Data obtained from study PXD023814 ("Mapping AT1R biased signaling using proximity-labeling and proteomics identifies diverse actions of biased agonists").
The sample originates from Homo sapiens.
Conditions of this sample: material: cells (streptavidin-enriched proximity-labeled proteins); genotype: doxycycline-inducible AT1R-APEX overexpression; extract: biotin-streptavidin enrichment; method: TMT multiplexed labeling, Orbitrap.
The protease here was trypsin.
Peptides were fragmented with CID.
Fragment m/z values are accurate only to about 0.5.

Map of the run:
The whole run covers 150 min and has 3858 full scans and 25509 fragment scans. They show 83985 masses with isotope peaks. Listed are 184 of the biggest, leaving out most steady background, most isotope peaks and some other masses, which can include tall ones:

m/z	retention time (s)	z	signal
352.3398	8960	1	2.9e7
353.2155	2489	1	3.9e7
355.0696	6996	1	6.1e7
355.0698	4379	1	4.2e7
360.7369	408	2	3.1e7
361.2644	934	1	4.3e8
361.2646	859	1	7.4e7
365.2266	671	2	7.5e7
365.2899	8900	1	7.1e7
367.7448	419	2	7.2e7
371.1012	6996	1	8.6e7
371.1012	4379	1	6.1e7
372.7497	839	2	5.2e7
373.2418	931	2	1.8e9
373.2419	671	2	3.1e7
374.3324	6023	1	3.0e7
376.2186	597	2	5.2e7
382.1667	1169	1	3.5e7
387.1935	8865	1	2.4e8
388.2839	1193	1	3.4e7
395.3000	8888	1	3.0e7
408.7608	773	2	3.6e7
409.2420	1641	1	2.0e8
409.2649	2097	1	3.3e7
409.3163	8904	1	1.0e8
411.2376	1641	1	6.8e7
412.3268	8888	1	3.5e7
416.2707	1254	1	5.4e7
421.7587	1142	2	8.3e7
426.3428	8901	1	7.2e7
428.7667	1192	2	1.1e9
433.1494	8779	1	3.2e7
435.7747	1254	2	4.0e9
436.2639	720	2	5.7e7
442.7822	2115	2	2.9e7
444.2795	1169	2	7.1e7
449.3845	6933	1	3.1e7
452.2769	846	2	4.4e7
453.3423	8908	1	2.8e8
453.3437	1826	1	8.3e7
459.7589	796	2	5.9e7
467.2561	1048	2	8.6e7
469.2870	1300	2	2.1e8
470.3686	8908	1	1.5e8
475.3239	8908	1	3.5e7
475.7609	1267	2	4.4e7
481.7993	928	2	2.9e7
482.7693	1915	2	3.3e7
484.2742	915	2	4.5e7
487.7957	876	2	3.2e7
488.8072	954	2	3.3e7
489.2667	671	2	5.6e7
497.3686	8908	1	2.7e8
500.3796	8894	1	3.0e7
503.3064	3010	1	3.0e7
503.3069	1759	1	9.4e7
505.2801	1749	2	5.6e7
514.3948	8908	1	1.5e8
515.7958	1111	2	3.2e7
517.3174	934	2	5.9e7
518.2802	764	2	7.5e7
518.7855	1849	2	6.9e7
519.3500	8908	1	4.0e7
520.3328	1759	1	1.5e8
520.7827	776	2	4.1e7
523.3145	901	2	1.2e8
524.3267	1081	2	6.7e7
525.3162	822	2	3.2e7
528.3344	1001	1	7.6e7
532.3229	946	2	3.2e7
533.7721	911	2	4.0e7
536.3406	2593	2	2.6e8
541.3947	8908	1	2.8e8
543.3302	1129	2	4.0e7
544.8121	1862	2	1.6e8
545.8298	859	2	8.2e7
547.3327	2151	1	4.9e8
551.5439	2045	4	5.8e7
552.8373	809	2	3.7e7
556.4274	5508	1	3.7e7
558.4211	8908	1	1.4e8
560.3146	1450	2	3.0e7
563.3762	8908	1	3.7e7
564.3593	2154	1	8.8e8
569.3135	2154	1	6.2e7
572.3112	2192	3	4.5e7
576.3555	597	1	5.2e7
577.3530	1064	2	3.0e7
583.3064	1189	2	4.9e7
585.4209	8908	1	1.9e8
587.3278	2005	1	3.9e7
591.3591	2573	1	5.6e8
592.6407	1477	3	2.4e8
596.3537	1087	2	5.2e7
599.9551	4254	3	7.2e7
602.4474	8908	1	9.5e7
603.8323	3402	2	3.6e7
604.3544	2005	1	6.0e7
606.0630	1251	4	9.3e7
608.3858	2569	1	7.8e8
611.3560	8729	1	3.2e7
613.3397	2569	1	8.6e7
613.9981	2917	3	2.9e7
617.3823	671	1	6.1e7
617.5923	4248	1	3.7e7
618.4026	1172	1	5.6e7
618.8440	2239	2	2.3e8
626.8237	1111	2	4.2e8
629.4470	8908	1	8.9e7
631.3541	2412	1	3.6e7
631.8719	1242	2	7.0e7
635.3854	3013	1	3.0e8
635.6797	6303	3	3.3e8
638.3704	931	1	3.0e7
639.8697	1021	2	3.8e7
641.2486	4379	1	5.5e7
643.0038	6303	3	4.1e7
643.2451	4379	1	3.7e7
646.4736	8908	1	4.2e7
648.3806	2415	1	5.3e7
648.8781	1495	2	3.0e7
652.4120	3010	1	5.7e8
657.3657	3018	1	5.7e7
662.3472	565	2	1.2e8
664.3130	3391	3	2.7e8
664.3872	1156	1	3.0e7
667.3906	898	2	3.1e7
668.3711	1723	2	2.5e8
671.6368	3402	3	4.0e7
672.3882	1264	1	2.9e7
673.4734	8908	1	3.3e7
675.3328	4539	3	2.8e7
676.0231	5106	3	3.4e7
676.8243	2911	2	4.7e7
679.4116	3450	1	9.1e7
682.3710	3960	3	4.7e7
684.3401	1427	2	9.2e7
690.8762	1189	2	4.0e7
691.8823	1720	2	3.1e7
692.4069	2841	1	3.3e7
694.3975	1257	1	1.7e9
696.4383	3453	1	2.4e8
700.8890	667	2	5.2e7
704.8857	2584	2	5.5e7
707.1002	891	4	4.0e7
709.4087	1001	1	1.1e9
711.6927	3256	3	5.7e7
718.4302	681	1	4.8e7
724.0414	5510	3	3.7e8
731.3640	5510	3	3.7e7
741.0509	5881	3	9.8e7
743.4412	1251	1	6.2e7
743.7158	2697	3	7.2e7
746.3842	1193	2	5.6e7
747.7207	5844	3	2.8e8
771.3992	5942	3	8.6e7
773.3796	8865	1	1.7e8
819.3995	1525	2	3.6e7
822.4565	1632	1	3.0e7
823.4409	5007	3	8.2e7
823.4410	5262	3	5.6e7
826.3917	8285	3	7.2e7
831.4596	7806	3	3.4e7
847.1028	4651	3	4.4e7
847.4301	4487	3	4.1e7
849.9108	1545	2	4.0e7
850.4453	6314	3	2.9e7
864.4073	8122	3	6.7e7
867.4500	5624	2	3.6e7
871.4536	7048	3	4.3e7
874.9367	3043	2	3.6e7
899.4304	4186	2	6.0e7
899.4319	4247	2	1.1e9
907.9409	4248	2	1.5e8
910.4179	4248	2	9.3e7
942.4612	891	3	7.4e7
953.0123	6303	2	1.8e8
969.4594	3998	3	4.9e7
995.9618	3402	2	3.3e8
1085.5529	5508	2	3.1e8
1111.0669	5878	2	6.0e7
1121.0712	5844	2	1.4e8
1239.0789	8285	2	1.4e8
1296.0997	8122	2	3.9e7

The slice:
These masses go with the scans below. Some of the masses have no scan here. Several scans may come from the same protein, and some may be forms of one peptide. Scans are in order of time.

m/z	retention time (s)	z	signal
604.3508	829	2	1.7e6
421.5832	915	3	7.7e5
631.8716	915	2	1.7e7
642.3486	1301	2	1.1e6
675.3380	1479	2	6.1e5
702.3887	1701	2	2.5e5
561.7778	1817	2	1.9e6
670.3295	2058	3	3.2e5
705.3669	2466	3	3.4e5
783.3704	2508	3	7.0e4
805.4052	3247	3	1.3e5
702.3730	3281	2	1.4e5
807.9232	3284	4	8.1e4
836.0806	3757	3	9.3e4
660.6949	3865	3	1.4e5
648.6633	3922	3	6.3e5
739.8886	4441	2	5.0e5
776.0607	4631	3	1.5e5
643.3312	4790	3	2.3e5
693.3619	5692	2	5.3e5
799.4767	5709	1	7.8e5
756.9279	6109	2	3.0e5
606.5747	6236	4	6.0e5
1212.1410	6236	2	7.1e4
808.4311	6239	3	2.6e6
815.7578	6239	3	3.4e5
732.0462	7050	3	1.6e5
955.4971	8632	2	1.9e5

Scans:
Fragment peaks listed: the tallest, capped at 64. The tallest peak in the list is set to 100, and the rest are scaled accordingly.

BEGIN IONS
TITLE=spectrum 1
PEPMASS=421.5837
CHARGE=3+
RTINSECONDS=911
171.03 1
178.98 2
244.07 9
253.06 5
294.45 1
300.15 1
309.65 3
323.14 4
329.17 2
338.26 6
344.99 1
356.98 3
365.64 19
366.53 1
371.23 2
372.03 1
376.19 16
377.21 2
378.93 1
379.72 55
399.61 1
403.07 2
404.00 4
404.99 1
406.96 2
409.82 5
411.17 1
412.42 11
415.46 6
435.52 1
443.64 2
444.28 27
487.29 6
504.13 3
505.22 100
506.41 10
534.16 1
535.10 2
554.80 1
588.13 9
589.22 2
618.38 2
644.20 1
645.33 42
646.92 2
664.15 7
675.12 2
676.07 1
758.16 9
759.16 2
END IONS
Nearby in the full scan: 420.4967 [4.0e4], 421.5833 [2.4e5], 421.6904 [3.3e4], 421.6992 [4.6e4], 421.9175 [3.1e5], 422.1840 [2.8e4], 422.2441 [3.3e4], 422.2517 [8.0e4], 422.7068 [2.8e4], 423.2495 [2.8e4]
What it could be:
1. (+229.16)-ETQGIEK(+229.16) - highly likely, 90%
From: Catenin delta-1 (CTNND1, O60716)
Peak assignments: 376.19: y1; 505.22: y2; 253.06: y2²⁺; 309.65: y3²⁺; 338.26: y4²⁺; 588.13: b3; 645.33: b4; 323.14: b4²⁺; 758.16: b5; 379.72: b5²⁺; 444.28: b6²⁺; 487.29: y2-H2O; 329.17: y4-H2O²⁺; 377.21: y1 isotope; 506.41: y2 isotope; 589.22: b3 isotope; 759.16: b5 isotope

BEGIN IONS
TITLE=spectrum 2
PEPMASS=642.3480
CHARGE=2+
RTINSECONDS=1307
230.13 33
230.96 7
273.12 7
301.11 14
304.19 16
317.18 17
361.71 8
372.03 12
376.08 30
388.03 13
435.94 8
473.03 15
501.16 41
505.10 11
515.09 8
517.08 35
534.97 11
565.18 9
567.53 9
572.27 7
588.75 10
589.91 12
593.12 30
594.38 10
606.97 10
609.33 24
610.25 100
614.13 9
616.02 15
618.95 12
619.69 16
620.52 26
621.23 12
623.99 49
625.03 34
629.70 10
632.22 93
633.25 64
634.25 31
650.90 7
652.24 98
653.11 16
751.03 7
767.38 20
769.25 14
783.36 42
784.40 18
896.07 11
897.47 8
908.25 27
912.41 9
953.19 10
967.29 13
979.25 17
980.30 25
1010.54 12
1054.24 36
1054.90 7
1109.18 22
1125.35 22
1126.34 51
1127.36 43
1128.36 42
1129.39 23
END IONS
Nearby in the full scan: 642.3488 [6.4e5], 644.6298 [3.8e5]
What it could be:
1. (+229.16)-SAEDFEK(+229.16) - almost certain, 99%
From: Disintegrin and metalloproteinase domain-containing protein 9 (ADAM9, Q13443) (or a close relative)
Peak assignments: 376.08: y1; 505.10: y2; 652.24: y3; 767.38: y4; 896.07: y5; 967.29: y6; 317.18: b1; 388.03: b2; 517.08: b3; 632.22: b4; 908.25: b6; 614.13: b4-H2O; 653.11: y3 isotope

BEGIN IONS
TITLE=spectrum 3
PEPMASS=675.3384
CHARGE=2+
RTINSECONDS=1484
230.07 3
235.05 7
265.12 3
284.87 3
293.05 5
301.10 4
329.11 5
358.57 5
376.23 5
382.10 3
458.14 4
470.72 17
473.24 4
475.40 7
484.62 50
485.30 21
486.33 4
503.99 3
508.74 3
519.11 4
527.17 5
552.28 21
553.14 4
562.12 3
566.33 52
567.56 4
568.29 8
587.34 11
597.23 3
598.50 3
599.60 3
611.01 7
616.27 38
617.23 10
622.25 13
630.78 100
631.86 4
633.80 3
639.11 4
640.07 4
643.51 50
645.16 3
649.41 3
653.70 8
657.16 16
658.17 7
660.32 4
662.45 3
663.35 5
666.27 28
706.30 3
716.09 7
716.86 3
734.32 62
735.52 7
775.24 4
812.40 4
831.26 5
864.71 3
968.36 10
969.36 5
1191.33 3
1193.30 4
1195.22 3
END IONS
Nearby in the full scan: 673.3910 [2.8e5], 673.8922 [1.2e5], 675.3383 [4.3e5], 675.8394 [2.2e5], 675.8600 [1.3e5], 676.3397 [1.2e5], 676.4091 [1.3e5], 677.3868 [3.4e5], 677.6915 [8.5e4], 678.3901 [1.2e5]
What it could be:
1. (+229.16)-QQTFPHYEA - almost certain, 99%
From: Protein numb homolog (NUMB, P49757)
Peak assignments: 382.10: y3; 519.11: y4; 616.27: y5; 587.34: b3; 734.32: b4; 831.26: b5; 968.36: b6; 484.62: b6²⁺; 566.33: b7²⁺; 630.78: b8²⁺; 458.14: a2; 622.25: b8-NH3²⁺ or b8-H2O²⁺; 666.27: precursor-H2O²⁺; 617.23: y5 isotope; 969.36: b6 isotope

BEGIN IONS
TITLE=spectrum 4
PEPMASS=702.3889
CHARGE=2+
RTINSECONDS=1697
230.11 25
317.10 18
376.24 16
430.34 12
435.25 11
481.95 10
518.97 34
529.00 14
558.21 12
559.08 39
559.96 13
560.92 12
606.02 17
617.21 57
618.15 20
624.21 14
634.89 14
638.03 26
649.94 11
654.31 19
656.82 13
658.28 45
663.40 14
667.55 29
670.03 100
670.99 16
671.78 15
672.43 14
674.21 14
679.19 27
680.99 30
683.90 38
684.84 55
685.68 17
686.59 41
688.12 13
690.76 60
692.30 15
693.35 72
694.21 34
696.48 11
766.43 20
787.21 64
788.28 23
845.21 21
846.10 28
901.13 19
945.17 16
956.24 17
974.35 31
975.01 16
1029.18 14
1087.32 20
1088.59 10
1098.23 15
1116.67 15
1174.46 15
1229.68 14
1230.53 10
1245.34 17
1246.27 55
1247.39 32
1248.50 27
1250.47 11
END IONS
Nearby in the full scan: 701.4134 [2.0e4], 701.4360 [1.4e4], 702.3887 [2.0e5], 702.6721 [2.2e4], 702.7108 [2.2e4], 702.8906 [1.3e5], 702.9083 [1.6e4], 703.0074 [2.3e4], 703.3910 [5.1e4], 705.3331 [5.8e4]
What it could be:
1. (+229.16)-SLEVENQSLR - almost certain, 99%
From: Elongation factor 1-delta (EEF1D, P29692)
Peak assignments: 617.21: y5; 845.21: y7; 974.35: y8; 1087.32: y9; 317.10: b1; 559.08: b3; 658.28: b4; 787.21: b5; 901.13: b6; 1029.18: b7; 956.24: y8-H2O; 1098.23: b8-H2O; 693.35: precursor-H2O²⁺; 559.96: b3 isotope; 618.15: y5 isotope; 788.28: b5 isotope

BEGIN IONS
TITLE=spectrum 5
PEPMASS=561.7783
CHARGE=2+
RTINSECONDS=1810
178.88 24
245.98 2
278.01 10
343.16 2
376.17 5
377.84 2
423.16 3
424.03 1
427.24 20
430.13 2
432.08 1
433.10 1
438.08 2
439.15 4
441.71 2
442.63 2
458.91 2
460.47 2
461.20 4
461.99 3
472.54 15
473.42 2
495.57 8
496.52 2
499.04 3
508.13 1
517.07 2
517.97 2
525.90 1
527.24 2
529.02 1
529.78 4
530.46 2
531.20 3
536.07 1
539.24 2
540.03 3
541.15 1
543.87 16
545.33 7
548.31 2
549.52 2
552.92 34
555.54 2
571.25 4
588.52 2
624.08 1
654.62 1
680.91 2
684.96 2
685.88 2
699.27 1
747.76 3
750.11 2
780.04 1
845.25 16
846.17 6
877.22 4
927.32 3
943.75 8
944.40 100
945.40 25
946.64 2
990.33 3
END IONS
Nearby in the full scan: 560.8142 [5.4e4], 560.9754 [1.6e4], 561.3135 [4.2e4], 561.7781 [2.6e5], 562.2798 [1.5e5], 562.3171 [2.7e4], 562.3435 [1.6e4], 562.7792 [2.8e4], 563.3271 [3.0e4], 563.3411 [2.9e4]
What it could be:
1. (+229.16)-LVENC(+57.02)VC(+57.02) - highly likely, 95%
From: Catenin delta-1 (CTNND1, O60716)
Peak assignments: 178.88: y1; 278.01: y2; 438.08: y3; 343.16: b1; 571.25: b3; 845.25: b5; 944.40: b6; 927.32: b6-NH3; 552.92: precursor-H2O²⁺; 846.17: b5 isotope; 945.40: b6 isotope

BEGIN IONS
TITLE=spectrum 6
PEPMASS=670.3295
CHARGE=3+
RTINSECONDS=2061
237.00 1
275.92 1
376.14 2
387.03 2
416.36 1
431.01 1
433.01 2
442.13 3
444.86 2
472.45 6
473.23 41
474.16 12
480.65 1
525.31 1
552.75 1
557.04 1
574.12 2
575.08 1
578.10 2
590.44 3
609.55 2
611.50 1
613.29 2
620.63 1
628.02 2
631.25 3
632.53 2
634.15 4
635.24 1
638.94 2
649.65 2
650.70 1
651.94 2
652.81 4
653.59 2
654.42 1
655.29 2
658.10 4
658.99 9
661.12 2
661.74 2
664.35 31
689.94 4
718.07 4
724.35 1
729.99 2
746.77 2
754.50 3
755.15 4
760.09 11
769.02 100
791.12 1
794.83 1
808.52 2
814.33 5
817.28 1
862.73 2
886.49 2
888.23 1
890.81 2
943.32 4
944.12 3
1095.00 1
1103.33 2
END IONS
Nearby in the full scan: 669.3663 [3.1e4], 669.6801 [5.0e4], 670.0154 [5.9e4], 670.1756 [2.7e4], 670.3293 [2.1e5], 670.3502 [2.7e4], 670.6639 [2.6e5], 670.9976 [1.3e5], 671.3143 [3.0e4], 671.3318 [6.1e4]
What it could be:
1. (+229.16)-LVDAGEEC(+57.02)DC(+57.02)GTPK(+229.16) - almost certain, 99%
From: Disintegrin and metalloproteinase domain-containing protein 9 (ADAM9, Q13443)
Peak assignments: 473.23: y2; 631.25: y4; 442.13: b2; 814.33: b6; 943.32: b7; 689.94: b10²⁺; 769.02: b12²⁺; 760.09: b12-H2O²⁺ or b12-NH3²⁺; 664.35: precursor-H2O³⁺; 474.16: y2 isotope; 944.12: b7 isotope

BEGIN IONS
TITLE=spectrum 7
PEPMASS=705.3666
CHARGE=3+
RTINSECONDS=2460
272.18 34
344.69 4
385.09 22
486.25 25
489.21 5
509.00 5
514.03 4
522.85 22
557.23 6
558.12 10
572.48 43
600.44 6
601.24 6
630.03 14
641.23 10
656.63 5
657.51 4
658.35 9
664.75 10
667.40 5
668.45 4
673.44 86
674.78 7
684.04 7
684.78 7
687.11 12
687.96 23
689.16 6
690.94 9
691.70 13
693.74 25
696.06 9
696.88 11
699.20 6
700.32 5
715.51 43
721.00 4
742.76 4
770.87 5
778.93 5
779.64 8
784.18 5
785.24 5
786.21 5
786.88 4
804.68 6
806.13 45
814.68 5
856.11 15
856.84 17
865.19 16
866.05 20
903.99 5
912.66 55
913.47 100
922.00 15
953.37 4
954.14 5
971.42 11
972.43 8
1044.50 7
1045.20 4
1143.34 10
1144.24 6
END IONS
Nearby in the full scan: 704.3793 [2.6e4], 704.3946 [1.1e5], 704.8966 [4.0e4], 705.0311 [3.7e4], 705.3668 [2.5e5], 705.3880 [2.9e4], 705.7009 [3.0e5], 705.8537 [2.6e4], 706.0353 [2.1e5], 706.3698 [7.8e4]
What it could be:
1. (+229.16)-N(+0.98)GNGGPGPYVGQAGTATLPR - more likely than not, 70%
2. (+229.16)-NGN(+0.98)GGPGPYVGQAGTATLPR - less likely, 25%
Positional isomers that this scan does not fully resolve.
From: Catenin delta-1 (CTNND1, O60716)
Peak assignments for the first candidate: 272.18: y2; 385.09: y3; 557.23: y5; 658.35: y6; 715.51: y7; 786.21: y8; 971.42: y10; 742.76: y15²⁺; 856.84: y18²⁺; 630.03: b5; 784.18: b7; 1044.50: b9; 522.85: b9²⁺; 1143.34: b10; 572.48: b10²⁺; 664.75: b12²⁺; 865.19: b17²⁺; 922.00: b18²⁺; 641.23: y6-NH3; 806.13: b16-H2O²⁺; 912.66: b18-H2O²⁺; 486.25: y4 or y10²⁺; 972.43: y10 isotope; 1144.24: b10 isotope

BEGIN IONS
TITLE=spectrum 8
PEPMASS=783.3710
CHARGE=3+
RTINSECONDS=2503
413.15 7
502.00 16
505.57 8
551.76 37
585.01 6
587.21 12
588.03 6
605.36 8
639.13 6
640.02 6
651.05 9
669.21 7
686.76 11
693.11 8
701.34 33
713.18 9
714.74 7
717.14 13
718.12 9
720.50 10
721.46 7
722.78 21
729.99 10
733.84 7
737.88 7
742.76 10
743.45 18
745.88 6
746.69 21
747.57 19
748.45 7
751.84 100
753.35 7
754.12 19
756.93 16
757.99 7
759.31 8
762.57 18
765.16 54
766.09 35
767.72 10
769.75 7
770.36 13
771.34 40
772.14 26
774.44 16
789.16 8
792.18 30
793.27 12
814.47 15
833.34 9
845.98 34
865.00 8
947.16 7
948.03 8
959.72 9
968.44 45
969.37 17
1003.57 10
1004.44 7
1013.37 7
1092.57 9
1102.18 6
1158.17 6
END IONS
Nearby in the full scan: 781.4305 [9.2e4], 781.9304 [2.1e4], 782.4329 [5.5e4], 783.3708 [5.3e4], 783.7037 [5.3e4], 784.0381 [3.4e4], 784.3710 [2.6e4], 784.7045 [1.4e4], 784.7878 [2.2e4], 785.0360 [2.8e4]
What it could be:
1. (+229.16)-YQEAAPNVANNTGPHAASC(+57.02)F - almost certain, 99%
From: Catenin delta-1 (CTNND1, O60716)
Peak assignments: 413.15: y3; 789.16: y7; 814.47: y16²⁺; 792.18: b5; 1003.57: b7; 551.76: b8²⁺; 701.34: b11²⁺; 751.84: b12²⁺; 968.44: b17²⁺; 774.44: b5-H2O; 959.72: b17-H2O²⁺; 771.34: b13-H2O²⁺ or y7-H2O; 793.27: b5 isotope; 1004.44: b7 isotope

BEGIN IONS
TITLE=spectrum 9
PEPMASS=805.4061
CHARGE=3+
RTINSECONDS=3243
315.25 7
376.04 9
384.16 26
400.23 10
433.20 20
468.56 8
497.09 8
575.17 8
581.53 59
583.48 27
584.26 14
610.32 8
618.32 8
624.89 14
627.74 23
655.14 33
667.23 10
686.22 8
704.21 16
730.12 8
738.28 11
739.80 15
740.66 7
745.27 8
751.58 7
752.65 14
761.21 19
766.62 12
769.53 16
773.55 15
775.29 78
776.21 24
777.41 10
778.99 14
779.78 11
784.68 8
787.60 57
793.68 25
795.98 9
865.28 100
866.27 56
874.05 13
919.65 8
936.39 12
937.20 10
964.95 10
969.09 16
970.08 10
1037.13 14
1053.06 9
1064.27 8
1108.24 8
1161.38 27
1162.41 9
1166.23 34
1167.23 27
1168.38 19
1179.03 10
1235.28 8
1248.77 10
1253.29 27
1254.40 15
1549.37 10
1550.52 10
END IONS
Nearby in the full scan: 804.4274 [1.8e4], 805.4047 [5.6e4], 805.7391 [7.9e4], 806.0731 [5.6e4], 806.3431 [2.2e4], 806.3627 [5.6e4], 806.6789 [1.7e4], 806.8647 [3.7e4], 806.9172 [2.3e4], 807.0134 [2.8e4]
What it could be:
1. (+229.16)-DC(+57.02)EYQQISPGAAPLPASPGAR - highly likely, 90%
From: Palmitoyltransferase ZDHHC18 (ZDHHC18, Q9NUE0)
Peak assignments: 655.14: y7; 865.28: y9; 433.20: y9²⁺; 936.39: y10; 468.56: y10²⁺; 1064.27: y12; 1161.38: y13; 581.53: y13²⁺; 624.89: y14²⁺; 745.27: y16²⁺; 1166.23: b7; 1253.29: b8; 704.21: b10²⁺; 739.80: b11²⁺; 1549.37: b12; 775.29: b12²⁺; 1235.28: b8-H2O; 919.65: b15-H2O²⁺; 866.27: y9 isotope; 1162.41: y13 isotope; 1167.23: b7 isotope; 1254.40: b8 isotope; 1550.52: b12 isotope

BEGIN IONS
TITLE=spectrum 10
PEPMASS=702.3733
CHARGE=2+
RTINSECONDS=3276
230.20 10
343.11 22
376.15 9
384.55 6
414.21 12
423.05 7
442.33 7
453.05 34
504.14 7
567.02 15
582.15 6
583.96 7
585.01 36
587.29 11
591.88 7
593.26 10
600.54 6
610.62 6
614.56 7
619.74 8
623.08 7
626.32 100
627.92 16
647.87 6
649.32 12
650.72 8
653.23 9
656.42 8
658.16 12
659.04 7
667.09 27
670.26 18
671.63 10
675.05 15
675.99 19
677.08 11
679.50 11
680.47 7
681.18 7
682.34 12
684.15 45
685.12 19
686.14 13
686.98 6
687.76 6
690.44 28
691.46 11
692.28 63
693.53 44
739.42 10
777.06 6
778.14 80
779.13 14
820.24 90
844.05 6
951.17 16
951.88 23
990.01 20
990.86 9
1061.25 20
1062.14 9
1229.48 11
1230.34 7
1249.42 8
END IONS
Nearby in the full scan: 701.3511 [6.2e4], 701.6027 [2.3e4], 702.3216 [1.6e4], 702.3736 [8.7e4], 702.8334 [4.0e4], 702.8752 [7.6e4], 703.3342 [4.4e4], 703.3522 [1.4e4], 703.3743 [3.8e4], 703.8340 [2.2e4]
What it could be:
1. (+229.16)-IAPDLPDYDR - almost certain, 98%
From: DISP complex protein LRCH3 (LRCH3, Q96II8)
Peak assignments: 453.05: y3; 778.14: y6; 1061.25: y9; 343.11: b1; 414.21: b2; 626.32: b4; 739.42: b5; 951.17: b7; 1229.48: b9; 693.53: precursor-H2O²⁺; 779.13: y6 isotope; 1062.14: y9 isotope; 1230.34: b9 isotope

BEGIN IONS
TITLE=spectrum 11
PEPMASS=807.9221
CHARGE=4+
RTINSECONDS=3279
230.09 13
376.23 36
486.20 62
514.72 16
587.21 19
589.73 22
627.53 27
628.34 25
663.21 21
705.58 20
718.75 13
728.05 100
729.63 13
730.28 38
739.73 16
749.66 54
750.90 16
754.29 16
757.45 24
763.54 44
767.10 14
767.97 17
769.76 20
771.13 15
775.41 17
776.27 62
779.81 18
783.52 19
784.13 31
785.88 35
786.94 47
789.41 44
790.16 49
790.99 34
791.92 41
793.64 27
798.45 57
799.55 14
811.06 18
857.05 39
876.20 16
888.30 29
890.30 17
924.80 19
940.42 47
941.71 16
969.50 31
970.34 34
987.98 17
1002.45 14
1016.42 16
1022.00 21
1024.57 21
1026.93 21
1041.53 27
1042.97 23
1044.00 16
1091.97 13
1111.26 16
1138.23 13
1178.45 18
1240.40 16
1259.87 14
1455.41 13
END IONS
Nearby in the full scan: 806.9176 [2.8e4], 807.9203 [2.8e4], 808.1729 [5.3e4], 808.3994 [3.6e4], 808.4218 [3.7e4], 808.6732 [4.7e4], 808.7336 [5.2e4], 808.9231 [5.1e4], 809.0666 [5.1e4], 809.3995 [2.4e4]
What it could be:
1. (+229.16)-K(+229.16)PEASGPEAEPC(+57.02)PELHTEPVEPLTR - almost certain, 99%
From: WD repeat-containing protein 91 (WDR91, A4D1P6)
Peak assignments: 486.20: y4; 940.42: y8; 1041.53: y9; 1178.45: y10; 589.73: y10²⁺; 888.30: y15²⁺; 987.98: y17²⁺; 587.21: b1; 514.72: b6²⁺; 728.05: b10²⁺; 776.27: b11²⁺; 969.50: b14²⁺; 730.28: b16³⁺; 1024.57: y9-NH3; 1091.97: y19-H2O²⁺

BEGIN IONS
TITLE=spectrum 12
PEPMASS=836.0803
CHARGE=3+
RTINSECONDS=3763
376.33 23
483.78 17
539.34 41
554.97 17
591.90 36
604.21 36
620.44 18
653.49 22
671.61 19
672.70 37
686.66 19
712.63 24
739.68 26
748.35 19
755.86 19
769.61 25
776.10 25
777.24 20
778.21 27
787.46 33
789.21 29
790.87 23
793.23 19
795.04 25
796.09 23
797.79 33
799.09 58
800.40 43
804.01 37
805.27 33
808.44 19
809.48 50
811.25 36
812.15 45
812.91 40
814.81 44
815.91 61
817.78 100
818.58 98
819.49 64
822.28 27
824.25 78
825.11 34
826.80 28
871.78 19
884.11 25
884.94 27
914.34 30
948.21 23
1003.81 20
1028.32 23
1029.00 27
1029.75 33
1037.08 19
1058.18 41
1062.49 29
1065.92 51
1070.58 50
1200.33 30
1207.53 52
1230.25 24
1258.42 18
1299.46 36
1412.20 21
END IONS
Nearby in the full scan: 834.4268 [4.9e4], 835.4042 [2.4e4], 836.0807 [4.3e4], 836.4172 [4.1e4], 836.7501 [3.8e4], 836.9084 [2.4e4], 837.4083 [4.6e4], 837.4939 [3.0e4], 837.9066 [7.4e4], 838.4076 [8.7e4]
What it could be:
1. (+229.16)-ASGPNAWDTAVHDASEEYK(+229.16) - almost certain, 99%
From: Transmembrane protein 222 (TMEM222, Q9H0R3)
Peak assignments: 376.33: y1; 539.34: y2; 1070.58: y7; 1207.53: y8; 739.68: y11²⁺; 797.79: y12²⁺; 1028.32: b8; 1299.46: b11; 812.15: b14²⁺; 1065.92: b18²⁺; 591.90: b10-H2O²⁺

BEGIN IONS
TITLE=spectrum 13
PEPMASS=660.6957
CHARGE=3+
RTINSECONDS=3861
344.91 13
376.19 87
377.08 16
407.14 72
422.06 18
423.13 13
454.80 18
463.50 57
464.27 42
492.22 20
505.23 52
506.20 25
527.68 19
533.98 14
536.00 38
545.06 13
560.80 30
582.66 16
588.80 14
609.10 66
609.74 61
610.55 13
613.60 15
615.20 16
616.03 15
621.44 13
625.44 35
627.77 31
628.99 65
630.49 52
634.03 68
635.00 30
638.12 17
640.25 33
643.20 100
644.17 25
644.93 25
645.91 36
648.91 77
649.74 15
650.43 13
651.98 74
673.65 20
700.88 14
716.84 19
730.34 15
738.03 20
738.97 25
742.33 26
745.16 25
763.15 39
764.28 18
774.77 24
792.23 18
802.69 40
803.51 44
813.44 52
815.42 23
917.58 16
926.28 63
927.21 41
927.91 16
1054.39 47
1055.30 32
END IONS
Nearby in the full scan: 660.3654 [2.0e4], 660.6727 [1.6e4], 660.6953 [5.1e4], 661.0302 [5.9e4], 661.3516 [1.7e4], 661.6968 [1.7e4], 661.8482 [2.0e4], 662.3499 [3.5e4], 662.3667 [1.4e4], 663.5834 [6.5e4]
What it could be:
1. (+229.16)-EAQLAALQYEEEK(+229.16) - almost certain, 99%
From: DISP complex protein LRCH3 (LRCH3, Q96II8)
Peak assignments: 376.19: y1; 505.23: y2; 634.03: y3; 763.15: y4; 926.28: y5; 742.33: b5; 813.44: b6; 407.14: b6²⁺; 609.10: b9²⁺; 673.65: b10²⁺; 802.69: b12²⁺; 745.16: y4-H2O; 463.50: b7²⁺ or y5²⁺; 527.68: y6²⁺ or b8²⁺; 1054.39: y6 or b8; 377.08: y1 isotope; 635.00: y3 isotope; 764.28: y4 isotope; 927.21: y5 isotope

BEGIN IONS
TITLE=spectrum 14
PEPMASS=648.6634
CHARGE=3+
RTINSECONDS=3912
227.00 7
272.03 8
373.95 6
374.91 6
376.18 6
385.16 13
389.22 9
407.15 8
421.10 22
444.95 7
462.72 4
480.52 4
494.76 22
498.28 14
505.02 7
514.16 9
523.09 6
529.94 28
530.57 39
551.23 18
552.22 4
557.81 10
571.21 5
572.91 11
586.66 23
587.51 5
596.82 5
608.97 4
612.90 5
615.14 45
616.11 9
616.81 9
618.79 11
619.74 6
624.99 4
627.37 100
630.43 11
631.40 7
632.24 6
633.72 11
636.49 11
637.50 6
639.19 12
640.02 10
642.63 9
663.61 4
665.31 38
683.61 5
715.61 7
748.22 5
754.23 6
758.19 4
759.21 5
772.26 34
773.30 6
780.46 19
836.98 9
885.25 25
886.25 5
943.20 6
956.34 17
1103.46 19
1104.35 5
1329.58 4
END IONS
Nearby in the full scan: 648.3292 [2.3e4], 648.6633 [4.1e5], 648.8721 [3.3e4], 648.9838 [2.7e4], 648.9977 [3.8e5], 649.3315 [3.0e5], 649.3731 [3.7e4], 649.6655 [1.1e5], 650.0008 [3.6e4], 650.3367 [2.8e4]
What it could be:
1. (+229.16)-M(+15.99)THPEFAIEEELPR - almost certain, 98%
From: Plasma membrane calcium-transporting ATPase 4 (ATP2B4, P23634)
Peak assignments: 272.03: y2; 385.16: y3; 514.16: y4; 772.26: y6; 956.34: y8; 1103.46: y9; 616.81: y10²⁺; 1329.58: y11; 665.31: y11²⁺; 615.14: b3; 421.10: b5²⁺; 494.76: b6²⁺; 530.57: b7²⁺; 586.66: b8²⁺; 780.46: b11²⁺; 836.98: b12²⁺; 754.23: y6-H2O; 885.25: y7 or b13²⁺; 616.11: b3 isotope; 773.30: y6 isotope; 1104.35: y9 isotope

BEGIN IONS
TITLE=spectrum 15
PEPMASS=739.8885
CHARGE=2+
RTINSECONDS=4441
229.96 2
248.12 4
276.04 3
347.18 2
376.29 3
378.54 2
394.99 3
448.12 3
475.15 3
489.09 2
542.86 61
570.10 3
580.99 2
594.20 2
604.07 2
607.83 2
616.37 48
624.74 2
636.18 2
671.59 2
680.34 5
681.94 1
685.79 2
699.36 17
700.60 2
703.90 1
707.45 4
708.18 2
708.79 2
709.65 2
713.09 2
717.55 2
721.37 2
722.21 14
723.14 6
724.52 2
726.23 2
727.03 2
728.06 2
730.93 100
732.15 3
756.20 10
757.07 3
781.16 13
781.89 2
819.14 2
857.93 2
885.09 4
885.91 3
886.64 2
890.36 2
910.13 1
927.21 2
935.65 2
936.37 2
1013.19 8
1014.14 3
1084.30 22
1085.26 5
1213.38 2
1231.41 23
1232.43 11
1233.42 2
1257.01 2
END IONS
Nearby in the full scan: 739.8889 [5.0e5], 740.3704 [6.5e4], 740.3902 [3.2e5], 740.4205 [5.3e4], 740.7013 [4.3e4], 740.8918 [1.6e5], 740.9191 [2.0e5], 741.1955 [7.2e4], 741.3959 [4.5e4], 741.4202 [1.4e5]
What it could be:
1. (+229.16)-EAINVEQAFQT - almost certain, 98%
From: Ras-related protein Rab-7a (RAB7A, P51149)
Peak assignments: 248.12: y2; 394.99: y3; 594.20: y5; 936.37: y8; 542.86: b3; 756.20: b5; 885.09: b6; 1013.19: b7; 1084.30: b8; 1231.41: b9; 448.12: y4-H2O; 730.93: precursor-H2O²⁺; 757.07: b5 isotope; 885.91: b6 isotope; 1014.14: b7 isotope; 1085.26: b8 isotope; 1232.43: b9 isotope

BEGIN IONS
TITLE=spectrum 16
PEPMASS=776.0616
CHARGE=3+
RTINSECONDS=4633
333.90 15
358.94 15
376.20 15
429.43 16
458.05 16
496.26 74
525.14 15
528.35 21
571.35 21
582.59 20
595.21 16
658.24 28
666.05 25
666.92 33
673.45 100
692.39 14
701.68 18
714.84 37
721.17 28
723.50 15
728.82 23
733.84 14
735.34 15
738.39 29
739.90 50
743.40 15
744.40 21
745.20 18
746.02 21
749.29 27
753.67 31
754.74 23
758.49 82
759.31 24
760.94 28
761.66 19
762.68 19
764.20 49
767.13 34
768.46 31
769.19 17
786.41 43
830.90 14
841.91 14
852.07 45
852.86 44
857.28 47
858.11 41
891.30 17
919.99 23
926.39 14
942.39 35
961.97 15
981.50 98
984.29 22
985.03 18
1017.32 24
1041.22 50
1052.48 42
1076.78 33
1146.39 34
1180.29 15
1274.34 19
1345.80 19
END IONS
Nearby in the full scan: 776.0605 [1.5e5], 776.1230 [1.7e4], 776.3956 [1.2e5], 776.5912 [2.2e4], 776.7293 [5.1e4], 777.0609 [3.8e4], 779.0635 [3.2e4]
What it could be:
1. (+229.16)-DLLSGAAC(+57.02)EQAEADAVHLAR - almost certain, 99%
From: Ras-related protein Rab-36 (RAB36, O95755)
Peak assignments: 496.26: y4; 595.21: y5; 333.90: y6²⁺; 981.50: y9; 1052.48: y10; 735.34: y13²⁺; 458.05: b2; 571.35: b3; 658.24: b4; 786.41: b6; 1017.32: b8; 1146.39: b9; 673.45: b11²⁺; 830.90: b14²⁺; 984.29: b17²⁺; 1041.22: b18²⁺; 1076.78: b19²⁺; 768.46: b6-H2O; 728.82: b12-H2O²⁺; 857.28: b7 or b15-H2O²⁺

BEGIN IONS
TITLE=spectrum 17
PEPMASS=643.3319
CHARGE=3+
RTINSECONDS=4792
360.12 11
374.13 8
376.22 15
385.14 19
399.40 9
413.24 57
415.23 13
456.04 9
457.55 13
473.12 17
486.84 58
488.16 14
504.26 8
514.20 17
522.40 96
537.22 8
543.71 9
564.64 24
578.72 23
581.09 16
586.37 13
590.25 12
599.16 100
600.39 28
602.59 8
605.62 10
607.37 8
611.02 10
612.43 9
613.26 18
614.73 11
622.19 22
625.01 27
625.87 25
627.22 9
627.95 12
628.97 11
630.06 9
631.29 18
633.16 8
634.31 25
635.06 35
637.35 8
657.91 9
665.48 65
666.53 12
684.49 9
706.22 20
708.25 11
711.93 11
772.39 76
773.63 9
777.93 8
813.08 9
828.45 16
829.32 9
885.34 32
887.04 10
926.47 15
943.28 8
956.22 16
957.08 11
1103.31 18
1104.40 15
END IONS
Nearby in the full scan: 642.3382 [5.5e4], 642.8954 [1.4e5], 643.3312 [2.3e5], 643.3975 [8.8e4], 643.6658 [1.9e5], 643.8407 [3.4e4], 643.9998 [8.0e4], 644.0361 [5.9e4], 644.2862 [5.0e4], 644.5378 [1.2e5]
Compared with scan 14, this peptide measures about 15.99 Da lighter. The peaks in common include scan 14's y3, y4 and y11²⁺. Moved by the same mass, divided by the ion's charge: that scan's b3 to 599.16, b5²⁺ to 413.24, b6²⁺ to 486.84, b7²⁺ to 522.40, b8²⁺ to 578.72.
What it could be:
1. (+229.16)-MTHPEFAIEEELPR - almost certain, 99%
From: Plasma membrane calcium-transporting ATPase 4 (ATP2B4, P23634)
Peak assignments: 385.14: y3; 514.20: y4; 885.34: y7; 665.48: y11²⁺; 599.16: b3; 413.24: b5²⁺; 486.84: b6²⁺; 522.40: b7²⁺; 578.72: b8²⁺; 708.25: b10²⁺; 772.39: b11²⁺ or y6; 637.35: precursor-H2O³⁺

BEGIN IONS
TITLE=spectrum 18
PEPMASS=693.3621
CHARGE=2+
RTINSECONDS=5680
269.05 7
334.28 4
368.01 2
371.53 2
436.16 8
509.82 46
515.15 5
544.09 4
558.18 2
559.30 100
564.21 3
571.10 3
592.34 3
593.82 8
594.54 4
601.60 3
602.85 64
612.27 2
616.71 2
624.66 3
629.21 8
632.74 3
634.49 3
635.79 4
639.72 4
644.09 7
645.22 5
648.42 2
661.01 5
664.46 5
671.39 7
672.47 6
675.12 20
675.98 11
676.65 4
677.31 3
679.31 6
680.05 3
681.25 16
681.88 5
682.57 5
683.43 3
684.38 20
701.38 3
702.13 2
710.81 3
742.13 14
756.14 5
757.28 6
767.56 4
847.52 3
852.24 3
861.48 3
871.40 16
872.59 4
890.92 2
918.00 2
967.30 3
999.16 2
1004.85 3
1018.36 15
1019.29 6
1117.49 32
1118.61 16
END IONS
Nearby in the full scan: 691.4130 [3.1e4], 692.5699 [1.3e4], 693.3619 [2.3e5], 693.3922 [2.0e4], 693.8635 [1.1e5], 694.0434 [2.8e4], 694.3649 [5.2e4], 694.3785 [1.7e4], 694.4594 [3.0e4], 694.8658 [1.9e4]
What it could be:
1. (+229.16)-NEGVIEFVSY - almost certain, 99%
From: Serine/arginine-rich splicing factor 4 (SRSF4, Q08170)
Peak assignments: 269.05: y2; 368.01: y3; 515.15: y4; 644.09: y5; 757.28: y6; 629.21: b4; 742.13: b5; 871.40: b6; 1018.36: b7; 1117.49: b8; 612.27: b4-NH3; 684.38: precursor-H2O²⁺; 872.59: b6 isotope; 1019.29: b7 isotope; 1118.61: b8 isotope

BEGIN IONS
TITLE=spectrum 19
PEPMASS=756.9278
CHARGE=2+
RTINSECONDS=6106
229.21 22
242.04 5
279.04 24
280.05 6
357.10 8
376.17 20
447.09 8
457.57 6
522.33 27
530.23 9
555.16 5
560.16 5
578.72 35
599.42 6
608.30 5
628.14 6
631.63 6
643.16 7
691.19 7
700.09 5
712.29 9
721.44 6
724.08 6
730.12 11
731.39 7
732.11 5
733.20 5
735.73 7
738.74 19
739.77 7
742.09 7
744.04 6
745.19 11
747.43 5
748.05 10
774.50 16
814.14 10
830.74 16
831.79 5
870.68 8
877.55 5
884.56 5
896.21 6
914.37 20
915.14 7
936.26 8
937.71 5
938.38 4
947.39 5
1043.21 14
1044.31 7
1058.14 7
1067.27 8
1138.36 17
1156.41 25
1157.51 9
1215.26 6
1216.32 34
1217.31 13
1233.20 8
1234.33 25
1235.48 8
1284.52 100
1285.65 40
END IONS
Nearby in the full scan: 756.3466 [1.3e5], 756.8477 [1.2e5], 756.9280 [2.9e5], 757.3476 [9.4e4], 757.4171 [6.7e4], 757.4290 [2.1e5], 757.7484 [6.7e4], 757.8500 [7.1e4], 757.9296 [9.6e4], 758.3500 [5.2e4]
What it could be:
1. (+229.16)-TQDGVALEIQPL - almost certain, 99%
From: Plasma membrane calcium-transporting ATPase 4 (ATP2B4, P23634)
Peak assignments: 229.21: y2; 357.10: y3; 730.12: b5; 914.37: b7; 1043.21: b8; 1156.41: b9; 1284.52: b10; 896.21: b7-H2O; 1138.36: b9-H2O; 712.29: y6 or b5-H2O; 748.05: precursor-H2O²⁺; 1044.31: b8 isotope; 1157.51: b9 isotope; 1285.65: b10 isotope

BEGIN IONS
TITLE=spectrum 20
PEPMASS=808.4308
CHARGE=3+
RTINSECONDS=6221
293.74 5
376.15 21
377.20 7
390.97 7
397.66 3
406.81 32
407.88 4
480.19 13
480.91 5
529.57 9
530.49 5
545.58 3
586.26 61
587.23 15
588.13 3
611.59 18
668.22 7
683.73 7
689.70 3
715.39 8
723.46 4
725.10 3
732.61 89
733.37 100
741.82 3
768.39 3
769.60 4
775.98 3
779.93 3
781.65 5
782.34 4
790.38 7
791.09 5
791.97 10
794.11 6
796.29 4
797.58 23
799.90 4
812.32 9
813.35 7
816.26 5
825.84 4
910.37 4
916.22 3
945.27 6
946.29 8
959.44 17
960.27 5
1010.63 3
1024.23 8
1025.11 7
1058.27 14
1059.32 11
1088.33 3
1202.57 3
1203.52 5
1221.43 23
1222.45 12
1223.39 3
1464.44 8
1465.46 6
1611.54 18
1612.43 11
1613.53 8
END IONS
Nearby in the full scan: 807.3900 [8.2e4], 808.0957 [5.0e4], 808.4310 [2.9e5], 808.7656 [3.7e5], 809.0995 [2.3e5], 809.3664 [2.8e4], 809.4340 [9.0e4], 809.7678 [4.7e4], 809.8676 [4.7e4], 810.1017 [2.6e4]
What it could be:
1. (+229.16)-QETEVELYNEFPEPIK(+229.16) - almost certain, 99%
From: Ras-related protein Rab-7a (RAB7A, P51149)
Peak assignments: 376.15: y1; 586.26: y3; 293.74: y3²⁺; 715.39: y4; 812.32: y5; 406.81: y5²⁺; 959.44: y6; 480.19: y6²⁺; 1088.33: y7; 1202.57: y8; 683.73: y9²⁺; 816.26: b5; 945.27: b6; 1058.27: b7; 529.57: b7²⁺; 1221.43: b8; 611.59: b8²⁺; 668.22: b9²⁺; 1464.44: b10; 732.61: b10²⁺; 1611.54: b11; 1203.52: b8-H2O; 797.58: b11-H2O²⁺ or b11-NH3²⁺; 377.20: y1 isotope; 587.23: y3 isotope; 960.27: y6 isotope; 1059.32: b7 isotope; 1222.45: b8 isotope; 1465.46: b10 isotope; 1612.43: b11 isotope

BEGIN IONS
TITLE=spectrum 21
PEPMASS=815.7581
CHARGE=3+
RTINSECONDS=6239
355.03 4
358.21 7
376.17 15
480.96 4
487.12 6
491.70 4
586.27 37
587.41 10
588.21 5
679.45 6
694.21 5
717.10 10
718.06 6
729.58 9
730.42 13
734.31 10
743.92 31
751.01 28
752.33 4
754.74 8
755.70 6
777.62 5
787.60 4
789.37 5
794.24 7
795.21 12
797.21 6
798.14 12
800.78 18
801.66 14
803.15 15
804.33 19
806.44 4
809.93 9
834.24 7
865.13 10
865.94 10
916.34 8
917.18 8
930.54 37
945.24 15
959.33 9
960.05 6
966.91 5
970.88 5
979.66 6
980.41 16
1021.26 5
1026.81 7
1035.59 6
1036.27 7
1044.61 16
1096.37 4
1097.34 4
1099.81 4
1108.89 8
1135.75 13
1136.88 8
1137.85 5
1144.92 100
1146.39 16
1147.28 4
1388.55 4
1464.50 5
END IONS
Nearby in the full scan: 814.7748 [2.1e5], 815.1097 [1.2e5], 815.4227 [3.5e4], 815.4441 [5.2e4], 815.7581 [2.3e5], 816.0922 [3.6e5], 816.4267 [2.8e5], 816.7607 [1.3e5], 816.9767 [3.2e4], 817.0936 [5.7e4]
What it could be: no reliable match

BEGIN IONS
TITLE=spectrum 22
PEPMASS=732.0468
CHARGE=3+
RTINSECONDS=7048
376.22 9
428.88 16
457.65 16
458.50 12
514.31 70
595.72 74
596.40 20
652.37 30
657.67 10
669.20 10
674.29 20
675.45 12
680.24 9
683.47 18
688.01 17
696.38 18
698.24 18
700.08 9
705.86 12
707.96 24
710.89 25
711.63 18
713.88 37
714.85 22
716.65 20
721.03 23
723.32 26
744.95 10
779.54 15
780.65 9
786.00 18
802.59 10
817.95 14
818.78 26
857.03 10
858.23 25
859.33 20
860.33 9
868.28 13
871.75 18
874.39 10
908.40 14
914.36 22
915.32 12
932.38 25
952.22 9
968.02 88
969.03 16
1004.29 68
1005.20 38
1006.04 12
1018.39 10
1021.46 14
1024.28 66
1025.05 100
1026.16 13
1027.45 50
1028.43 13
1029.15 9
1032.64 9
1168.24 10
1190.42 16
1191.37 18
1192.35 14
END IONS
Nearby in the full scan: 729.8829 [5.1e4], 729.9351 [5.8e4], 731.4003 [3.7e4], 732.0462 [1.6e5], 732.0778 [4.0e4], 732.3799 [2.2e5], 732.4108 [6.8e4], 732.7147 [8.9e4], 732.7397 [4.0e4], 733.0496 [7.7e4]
What it could be:
1. (+229.16)-LDN(+0.98)GQVGLYPANYVEAIQ - more likely than not, 80%
2. (+229.16)-LDNGQ(+0.98)VGLYPANYVEAIQ - less likely, 5%
Positional isomers that this scan does not fully resolve.
From: Protein kinase C and casein kinase substrate in neurons protein 2 (PACSIN2, Q9UNF0)
Peak assignments for the first candidate: 1004.29: y9; 914.36: b7; 1027.45: b8; 514.31: b8²⁺; 1190.42: b9; 595.72: b9²⁺; 932.38: b15²⁺; 968.02: b16²⁺; 1024.28: b17²⁺; 915.32: b7 isotope; 1005.20: y9 isotope; 1028.43: b8 isotope

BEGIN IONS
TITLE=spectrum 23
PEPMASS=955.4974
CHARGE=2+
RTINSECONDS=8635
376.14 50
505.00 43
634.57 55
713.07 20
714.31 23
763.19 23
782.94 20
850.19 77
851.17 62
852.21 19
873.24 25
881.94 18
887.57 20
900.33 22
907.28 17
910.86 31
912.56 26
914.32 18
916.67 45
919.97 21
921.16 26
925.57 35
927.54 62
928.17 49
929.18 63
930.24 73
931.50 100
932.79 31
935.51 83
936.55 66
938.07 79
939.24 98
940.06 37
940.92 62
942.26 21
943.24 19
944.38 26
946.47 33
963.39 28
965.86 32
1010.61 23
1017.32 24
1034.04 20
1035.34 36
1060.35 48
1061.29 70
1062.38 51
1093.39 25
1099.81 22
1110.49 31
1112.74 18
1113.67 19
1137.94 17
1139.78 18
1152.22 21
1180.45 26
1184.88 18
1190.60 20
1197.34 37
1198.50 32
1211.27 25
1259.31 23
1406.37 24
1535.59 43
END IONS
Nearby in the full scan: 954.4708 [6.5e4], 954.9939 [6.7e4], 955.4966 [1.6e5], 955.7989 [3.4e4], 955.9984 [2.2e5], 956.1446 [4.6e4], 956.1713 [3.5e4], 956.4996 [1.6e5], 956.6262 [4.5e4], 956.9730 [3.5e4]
What it could be:
1. (+42.01)-SELLDLSFLSEEEK(+229.16) - almost certain, 99%
From: Synaptotagmin-like protein 4 (SYTL4, Q96C24)
Peak assignments: 376.14: y1; 505.00: y2; 763.19: y4; 850.19: y5; 963.39: y6; 1110.49: y7; 1197.34: y8; 713.07: b6; 1060.35: b9; 1093.39: y7-NH3; 1180.45: y8-NH3; 881.94: y13-H2O²⁺; 946.47: precursor-H2O²⁺; 1198.50: y8 isotope

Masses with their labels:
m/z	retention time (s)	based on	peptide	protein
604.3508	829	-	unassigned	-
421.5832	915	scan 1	(+229.16)-ETQGIEK(+229.16)	CTNND1
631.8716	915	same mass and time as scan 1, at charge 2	(+229.16)-ETQGIEK(+229.16)	CTNND1
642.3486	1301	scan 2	(+229.16)-SAEDFEK(+229.16)	ADAM9 (or a close relative)
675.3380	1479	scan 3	(+229.16)-QQTFPHYEA	NUMB
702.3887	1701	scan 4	(+229.16)-SLEVENQSLR	EEF1D
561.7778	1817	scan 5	(+229.16)-LVENC(+57.02)VC(+57.02)	CTNND1
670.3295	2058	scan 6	(+229.16)-LVDAGEEC(+57.02)DC(+57.02)GTPK(+229.16)	ADAM9
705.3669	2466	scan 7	(+229.16)-N(+0.98)GNGGPGPYVGQAGTATLPR (site uncertain)	CTNND1
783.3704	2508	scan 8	(+229.16)-YQEAAPNVANNTGPHAASC(+57.02)F	CTNND1
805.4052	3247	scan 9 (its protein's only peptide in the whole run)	(+229.16)-DC(+57.02)EYQQISPGAAPLPASPGAR	ZDHHC18 (rests on one peptide)
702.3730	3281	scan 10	(+229.16)-IAPDLPDYDR	LRCH3
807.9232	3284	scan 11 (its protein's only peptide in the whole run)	(+229.16)-K(+229.16)PEASGPEAEPC(+57.02)PELHTEPVEPLTR	WDR91 (rests on one peptide)
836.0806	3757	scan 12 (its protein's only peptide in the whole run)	(+229.16)-ASGPNAWDTAVHDASEEYK(+229.16)	TMEM222 (rests on one peptide)
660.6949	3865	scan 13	(+229.16)-EAQLAALQYEEEK(+229.16)	LRCH3
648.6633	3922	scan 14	(+229.16)-M(+15.99)THPEFAIEEELPR	ATP2B4
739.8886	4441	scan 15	(+229.16)-EAINVEQAFQT	RAB7A
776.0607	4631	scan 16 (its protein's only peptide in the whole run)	(+229.16)-DLLSGAAC(+57.02)EQAEADAVHLAR	RAB36 (rests on one peptide)
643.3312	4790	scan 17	(+229.16)-MTHPEFAIEEELPR	ATP2B4
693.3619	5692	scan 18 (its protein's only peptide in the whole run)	(+229.16)-NEGVIEFVSY	SRSF4 (rests on one peptide)
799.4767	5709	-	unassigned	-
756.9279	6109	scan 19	(+229.16)-TQDGVALEIQPL	ATP2B4
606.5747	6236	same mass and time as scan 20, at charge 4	(+229.16)-QETEVELYNEFPEPIK(+229.16)	RAB7A
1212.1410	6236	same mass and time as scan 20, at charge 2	(+229.16)-QETEVELYNEFPEPIK(+229.16)	RAB7A
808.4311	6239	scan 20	(+229.16)-QETEVELYNEFPEPIK(+229.16)	RAB7A
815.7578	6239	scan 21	unassigned	-
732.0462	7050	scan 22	(+229.16)-LDN(+0.98)GQVGLYPANYVEAIQ (site uncertain)	PACSIN2
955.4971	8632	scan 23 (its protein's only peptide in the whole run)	(+42.01)-SELLDLSFLSEEEK(+229.16)	SYTL4 (rests on one peptide)

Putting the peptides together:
- Scans 1, 5, 7 and 8: 4 peptides of Catenin delta-1 (CTNND1, O60716). These scans cover residues 185-204, 575-581, 600-619 and 798-804 of its 968 residues.
- Scans 2 and 6: 2 peptides of Disintegrin and metalloproteinase domain-containing protein 9 (ADAM9, Q13443). These scans cover residues 386-392 and 421-434 of its 819 residues. 1 of the peptides could also come from a close relative.
- Scans 10 and 13: 2 peptides of DISP complex protein LRCH3 (LRCH3, Q96II8). These scans cover residues 279-288 and 482-494 of its 777 residues.
- Scans 14, 17 and 19: 2 peptides of Plasma membrane calcium-transporting ATPase 4 (ATP2B4, P23634). These scans cover residues 315-326 and 1167-1180 of its 1241 residues.
- Scans 15 and 20: 2 peptides of Ras-related protein Rab-7a (RAB7A, P51149). These scans cover residues 158-168 and 176-191 of its 207 residues.